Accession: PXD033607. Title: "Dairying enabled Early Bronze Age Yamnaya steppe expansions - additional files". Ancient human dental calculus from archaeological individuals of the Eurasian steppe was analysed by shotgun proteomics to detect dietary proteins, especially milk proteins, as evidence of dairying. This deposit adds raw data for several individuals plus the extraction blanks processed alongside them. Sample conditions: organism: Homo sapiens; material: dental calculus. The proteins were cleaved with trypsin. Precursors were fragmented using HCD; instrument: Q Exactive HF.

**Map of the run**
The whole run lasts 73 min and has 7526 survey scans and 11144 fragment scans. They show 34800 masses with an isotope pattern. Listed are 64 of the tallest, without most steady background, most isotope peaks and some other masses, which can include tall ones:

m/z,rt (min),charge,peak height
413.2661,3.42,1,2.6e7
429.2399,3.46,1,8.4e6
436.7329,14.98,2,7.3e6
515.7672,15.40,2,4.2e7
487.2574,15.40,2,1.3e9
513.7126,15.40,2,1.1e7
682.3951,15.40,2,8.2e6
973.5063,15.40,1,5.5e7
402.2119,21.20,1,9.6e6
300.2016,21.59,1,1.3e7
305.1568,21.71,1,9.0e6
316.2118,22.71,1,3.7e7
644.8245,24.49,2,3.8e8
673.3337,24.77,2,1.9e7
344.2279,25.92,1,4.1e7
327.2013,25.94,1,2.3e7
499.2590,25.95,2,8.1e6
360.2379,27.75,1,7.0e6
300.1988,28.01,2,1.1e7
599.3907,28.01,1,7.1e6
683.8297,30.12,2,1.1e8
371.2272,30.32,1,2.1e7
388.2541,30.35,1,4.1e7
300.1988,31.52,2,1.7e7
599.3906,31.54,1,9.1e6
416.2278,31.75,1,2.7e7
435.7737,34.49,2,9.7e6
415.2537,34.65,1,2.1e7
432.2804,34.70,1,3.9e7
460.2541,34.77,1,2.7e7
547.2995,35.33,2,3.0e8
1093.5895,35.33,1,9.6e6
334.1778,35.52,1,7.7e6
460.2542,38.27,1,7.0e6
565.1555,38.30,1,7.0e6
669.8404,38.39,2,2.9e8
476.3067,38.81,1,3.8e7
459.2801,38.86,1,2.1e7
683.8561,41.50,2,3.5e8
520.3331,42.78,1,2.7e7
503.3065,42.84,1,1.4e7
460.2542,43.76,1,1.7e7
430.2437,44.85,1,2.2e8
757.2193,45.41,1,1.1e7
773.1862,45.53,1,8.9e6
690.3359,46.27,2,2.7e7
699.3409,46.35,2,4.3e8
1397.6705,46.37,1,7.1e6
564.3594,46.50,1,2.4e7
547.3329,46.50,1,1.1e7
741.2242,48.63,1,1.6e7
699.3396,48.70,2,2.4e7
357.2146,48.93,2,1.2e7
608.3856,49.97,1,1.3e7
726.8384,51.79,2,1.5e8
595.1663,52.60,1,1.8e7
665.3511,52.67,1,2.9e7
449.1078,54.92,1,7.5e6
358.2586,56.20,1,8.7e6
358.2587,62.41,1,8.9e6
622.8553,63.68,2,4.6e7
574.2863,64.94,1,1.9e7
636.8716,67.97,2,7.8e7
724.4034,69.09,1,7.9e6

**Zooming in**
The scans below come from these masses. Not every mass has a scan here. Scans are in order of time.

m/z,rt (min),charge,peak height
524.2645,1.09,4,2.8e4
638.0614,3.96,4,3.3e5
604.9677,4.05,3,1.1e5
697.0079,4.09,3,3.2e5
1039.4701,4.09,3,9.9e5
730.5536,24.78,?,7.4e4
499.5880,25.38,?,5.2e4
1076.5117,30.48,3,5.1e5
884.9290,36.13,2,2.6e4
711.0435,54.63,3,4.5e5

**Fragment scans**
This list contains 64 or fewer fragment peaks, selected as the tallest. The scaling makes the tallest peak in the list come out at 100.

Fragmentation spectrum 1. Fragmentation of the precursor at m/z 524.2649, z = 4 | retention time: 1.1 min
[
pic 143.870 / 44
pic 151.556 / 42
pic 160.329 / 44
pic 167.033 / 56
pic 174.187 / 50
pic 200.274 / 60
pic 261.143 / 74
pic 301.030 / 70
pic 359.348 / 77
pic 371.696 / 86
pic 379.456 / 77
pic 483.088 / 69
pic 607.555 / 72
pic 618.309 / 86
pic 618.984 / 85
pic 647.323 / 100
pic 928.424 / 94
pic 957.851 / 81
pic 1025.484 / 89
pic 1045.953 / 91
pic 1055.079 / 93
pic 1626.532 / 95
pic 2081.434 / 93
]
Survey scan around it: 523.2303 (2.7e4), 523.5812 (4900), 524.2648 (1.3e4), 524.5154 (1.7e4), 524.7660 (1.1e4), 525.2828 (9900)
Rank 1: none found

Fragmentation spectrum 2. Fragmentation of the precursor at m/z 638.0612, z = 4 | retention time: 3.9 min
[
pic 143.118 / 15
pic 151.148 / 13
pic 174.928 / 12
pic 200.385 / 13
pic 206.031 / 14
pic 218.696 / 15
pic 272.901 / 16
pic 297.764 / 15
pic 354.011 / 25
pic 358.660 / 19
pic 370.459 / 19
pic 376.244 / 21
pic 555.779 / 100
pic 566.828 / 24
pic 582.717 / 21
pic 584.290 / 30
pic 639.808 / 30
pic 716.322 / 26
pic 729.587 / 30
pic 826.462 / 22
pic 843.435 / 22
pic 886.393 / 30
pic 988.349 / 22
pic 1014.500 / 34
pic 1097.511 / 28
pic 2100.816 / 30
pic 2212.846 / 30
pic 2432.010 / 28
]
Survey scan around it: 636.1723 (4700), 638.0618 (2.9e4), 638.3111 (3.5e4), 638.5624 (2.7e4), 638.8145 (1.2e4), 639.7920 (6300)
Rank 1: GDTGAKGEP(ox)GPTGIQGPP(ox)GPAGEEGKR (very low)
Assigned peaks: y8+ 843.435, y11++ 555.779, y12++ 584.290, b8+ 716.322, b8++ 358.660, b10+ 886.393, y13-NH3++ 639.808

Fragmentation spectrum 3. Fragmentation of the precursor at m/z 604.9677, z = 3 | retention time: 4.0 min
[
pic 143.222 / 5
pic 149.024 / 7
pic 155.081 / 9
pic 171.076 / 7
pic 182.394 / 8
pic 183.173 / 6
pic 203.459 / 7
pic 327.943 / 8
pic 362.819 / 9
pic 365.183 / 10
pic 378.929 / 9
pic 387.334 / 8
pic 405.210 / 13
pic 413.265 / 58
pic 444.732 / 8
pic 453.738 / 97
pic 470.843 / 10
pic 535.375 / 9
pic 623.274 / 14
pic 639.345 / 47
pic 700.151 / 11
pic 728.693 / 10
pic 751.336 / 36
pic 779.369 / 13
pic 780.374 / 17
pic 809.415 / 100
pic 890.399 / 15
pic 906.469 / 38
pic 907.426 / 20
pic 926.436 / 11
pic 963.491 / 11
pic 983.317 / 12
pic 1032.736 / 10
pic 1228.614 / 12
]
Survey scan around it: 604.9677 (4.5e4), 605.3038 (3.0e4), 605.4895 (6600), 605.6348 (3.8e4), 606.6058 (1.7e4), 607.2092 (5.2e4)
Rank 1: VGPP(ox)GPSGNAGPP(ox)GPP(ox)GPAGK (very low)
Assigned peaks: y7+ 639.345, y9+ 809.415, y9++ 405.210, y10+ 906.469, y10++ 453.738, y11+ 963.491, y18++ 780.374, b9+ 779.369, b11+ 907.426, b11-NH3+ 890.399, int(GP) 155.081, int(P(ox)G) 171.076, int(PP(ox)GP) 365.183

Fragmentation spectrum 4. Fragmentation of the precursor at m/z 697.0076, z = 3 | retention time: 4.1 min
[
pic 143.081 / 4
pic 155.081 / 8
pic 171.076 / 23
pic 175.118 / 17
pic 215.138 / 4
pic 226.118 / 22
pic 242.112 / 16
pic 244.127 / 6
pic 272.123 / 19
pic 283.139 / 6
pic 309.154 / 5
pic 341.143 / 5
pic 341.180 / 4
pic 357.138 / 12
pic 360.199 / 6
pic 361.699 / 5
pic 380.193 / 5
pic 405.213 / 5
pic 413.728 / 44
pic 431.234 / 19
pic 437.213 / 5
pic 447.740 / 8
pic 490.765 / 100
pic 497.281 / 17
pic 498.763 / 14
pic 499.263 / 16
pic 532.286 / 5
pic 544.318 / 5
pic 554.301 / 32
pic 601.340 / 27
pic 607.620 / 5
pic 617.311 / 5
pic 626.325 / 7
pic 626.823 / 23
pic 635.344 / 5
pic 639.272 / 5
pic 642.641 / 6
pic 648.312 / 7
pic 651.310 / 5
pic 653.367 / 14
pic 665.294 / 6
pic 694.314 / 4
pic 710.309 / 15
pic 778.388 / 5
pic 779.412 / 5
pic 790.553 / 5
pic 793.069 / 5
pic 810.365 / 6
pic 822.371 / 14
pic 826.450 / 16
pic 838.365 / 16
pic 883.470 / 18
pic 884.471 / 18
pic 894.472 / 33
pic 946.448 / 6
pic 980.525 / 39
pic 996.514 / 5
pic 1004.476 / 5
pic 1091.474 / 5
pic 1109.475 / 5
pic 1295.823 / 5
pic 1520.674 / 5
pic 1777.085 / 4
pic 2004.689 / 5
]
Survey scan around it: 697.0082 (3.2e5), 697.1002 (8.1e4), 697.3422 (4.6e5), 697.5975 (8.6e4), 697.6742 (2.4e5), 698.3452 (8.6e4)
Rank 1: GAP(ox)GADGPAGAP(ox)GTPGPQGIAGQR (low); alternatively GAPGADGP(ox)AGAP(ox)GTPGPQGIAGQR (very low)
The site of the modification is ambiguous.
Assigned peaks (top candidate): y1+ 175.118, y3+ 360.199, y4+ 431.234, y5+ 544.318, y6+ 601.340, y8+ 826.450, y8++ 413.728, y9+ 883.470, y10+ 980.525, y10++ 490.765, y13++ 626.325, b3+ 242.112, b8+ 639.272, b9+ 710.309, b11+ 838.365, b14+ 1109.475, y8-NH3++ 405.213, y11-H2O++ 532.286, b14-H2O+ 1091.474, int(P(ox)G-CO) 143.081, int(GP) 155.081, int(P(ox)G) 171.076, int(PQ) 226.118, int(P(ox)GT) 272.123, int(GPQ) 283.139, int(ADGP) 341.143, int(P(ox)GAD) 357.138, int(PGPQ) 380.193, int(PGPQG) 437.213, y9+ isotope 884.471

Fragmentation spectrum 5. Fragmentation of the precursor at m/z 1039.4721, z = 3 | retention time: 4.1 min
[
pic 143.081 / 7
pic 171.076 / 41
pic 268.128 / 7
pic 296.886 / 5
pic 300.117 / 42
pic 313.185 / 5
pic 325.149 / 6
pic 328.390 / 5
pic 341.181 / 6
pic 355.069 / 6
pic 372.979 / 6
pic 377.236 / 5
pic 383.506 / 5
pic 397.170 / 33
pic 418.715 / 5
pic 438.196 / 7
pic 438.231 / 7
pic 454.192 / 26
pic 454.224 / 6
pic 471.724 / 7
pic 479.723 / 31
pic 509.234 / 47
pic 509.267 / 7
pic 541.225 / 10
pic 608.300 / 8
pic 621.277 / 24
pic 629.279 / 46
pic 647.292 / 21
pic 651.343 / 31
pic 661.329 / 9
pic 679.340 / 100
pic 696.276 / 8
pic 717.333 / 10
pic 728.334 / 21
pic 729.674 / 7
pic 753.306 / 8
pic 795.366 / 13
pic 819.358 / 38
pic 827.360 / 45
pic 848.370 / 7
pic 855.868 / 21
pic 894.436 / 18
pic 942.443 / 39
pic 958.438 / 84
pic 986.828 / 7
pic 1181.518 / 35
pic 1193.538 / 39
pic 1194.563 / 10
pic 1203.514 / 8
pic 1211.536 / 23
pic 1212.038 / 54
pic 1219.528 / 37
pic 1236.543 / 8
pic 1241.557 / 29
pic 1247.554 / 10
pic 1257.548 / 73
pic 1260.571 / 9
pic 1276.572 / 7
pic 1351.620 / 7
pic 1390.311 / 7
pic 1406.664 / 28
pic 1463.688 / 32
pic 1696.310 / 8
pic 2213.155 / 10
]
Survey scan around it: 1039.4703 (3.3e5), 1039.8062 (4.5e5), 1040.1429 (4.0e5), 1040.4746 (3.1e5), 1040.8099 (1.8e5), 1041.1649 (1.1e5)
Rank 1: GLP(ox)GPP(ox)GAP(ox)GPQGFQGPP(ox)GEP(ox)GEP(ox)GASGPM(ox)GPR (very low)
Assigned peaks: y7+ 717.333, y10+ 958.438, y10++ 479.723, y13+ 1257.548, y13++ 629.279, y17++ 827.360, y18++ 855.868, y25++ 1219.528, b4+ 341.181, b5+ 438.231, b7+ 608.300, b8+ 679.340, b15+ 1406.664, b16+ 1463.688, y10-CH4SO+ 894.436, y17-CH4SO++ 795.366, b8-H2O+ 661.329, a4+ 313.185, a8+ 651.343, int(P(ox)G-CO) 143.081, int(P(ox)G) 171.076, int(P(ox)GP) 268.128, int(P(ox)GE) 300.117, int(GPP(ox)G) 325.149, int(PP(ox)GE) 397.170, int(P(ox)GPP(ox)G) 438.196, int(P(ox)GPP(ox)GA) 509.234, int(P(ox)GEP(ox)GA) 541.225

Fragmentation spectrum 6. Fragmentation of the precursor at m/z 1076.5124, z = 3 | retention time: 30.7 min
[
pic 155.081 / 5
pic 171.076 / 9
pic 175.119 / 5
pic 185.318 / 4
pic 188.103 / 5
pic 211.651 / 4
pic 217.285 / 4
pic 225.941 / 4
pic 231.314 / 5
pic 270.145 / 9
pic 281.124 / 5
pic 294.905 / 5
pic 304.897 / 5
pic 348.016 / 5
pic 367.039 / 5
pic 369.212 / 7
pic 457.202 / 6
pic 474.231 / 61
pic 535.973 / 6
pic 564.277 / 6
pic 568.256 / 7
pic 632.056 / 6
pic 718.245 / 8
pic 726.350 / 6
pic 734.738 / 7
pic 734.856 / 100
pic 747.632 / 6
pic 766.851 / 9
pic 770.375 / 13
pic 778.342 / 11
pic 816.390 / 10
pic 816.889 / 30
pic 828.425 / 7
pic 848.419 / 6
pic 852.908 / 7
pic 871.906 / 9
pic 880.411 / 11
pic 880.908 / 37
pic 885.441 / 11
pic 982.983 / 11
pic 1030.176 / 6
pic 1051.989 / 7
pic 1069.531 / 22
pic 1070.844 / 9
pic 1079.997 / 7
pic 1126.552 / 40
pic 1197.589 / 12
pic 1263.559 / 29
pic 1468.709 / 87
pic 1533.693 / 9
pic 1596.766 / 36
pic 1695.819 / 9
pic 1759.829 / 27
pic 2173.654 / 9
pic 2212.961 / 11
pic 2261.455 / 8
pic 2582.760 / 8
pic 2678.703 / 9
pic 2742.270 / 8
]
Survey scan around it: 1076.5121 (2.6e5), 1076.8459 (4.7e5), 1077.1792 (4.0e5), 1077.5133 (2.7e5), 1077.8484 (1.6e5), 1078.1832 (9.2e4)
Rank 1: GPSGPP(ox)GPDGNKGEP(ox)GVVGAP(ox)GTAGPSGPSGLP(ox)GER (very low)
Assigned peaks: y1+ 175.119, y4+ 474.231, y8+ 828.425, y9+ 885.441, y11+ 1069.531, y12+ 1126.552, y13+ 1197.589, y16+ 1468.709, y16++ 734.856, y17++ 770.375, y18+ 1596.766, y19+ 1695.819, y19++ 848.419, y22++ 982.983, b2+ 155.081, b9+ 778.342, b14+ 1263.559, b17++ 766.851, b18++ 816.390, b20+ 1759.829, b20++ 880.411, b25++ 1079.997, y4-NH3+ 457.202, y16-NH3++ 726.350, b4-H2O+ 281.124, b20-NH3++ 871.906, precursor-NH3+++ 1070.844, int(P(ox)G) 171.076, int(P(ox)GV) 270.145, int(P(ox)GVV) 369.212

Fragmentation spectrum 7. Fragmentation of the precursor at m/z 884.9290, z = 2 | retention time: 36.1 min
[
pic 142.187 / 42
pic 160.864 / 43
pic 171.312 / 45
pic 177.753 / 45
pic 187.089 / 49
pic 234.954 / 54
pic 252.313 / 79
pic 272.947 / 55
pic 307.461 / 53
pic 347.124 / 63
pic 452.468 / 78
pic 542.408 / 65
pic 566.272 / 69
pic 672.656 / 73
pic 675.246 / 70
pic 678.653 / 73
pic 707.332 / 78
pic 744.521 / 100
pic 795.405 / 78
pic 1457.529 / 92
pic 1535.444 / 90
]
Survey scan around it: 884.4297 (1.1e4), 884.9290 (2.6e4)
Rank 1: DDIDRMVQEAERYK picked at isotope +1 (low)
Assigned peaks: y6+ 795.405

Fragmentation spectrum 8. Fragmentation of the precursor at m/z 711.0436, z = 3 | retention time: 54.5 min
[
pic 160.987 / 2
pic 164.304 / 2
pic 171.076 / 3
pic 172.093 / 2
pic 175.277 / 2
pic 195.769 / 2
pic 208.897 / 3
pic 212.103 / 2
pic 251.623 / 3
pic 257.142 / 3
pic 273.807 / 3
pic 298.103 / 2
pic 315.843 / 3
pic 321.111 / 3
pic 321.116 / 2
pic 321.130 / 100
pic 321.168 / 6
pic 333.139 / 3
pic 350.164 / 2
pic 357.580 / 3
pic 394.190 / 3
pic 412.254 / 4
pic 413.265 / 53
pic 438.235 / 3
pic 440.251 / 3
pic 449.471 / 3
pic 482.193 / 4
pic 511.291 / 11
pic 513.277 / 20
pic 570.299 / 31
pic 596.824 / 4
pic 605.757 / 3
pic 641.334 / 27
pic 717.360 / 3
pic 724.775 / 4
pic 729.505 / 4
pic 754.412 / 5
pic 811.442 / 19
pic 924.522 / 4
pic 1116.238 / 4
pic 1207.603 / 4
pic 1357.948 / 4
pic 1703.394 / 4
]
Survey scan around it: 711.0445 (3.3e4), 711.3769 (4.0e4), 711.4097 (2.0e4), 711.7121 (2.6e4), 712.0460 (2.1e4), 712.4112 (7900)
Rank 1: GLP(ox)GVAGSVGEP(ox)GPLGIAGPP(ox)GAR (very low)
Assigned peaks: y5+ 513.277, y5++ 257.142, y6+ 570.299, y7+ 641.334, y7++ 321.168, y10+ 924.522, b5+ 440.251, b6+ 511.291, b9+ 754.412, b10+ 811.442, b14+ 1207.603, a5+ 412.254, int(P(ox)GPLG) 438.235

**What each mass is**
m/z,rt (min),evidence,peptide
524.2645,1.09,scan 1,unknown
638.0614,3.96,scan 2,GDTGAKGEP(ox)GPTGIQGPP(ox)GPAGEEGKR (only a guess)
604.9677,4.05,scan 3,VGPP(ox)GPSGNAGPP(ox)GPP(ox)GPAGK (only a guess)
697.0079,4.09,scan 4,GAP(ox)GADGPAGAP(ox)GTPGPQGIAGQR (only a guess)
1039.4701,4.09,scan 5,GLP(ox)GPP(ox)GAP(ox)GPQGFQGPP(ox)GEP(ox)GEP(ox)GASGPM(ox)GPR (only a guess)
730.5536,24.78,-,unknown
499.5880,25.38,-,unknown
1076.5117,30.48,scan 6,GPSGPP(ox)GPDGNKGEP(ox)GVVGAP(ox)GTAGPSGPSGLP(ox)GER (only a guess)
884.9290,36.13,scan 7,DDIDRMVQEAERYK picked at isotope +1 (uncertain)
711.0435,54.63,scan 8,GLP(ox)GVAGSVGEP(ox)GPLGIAGPP(ox)GAR (only a guess)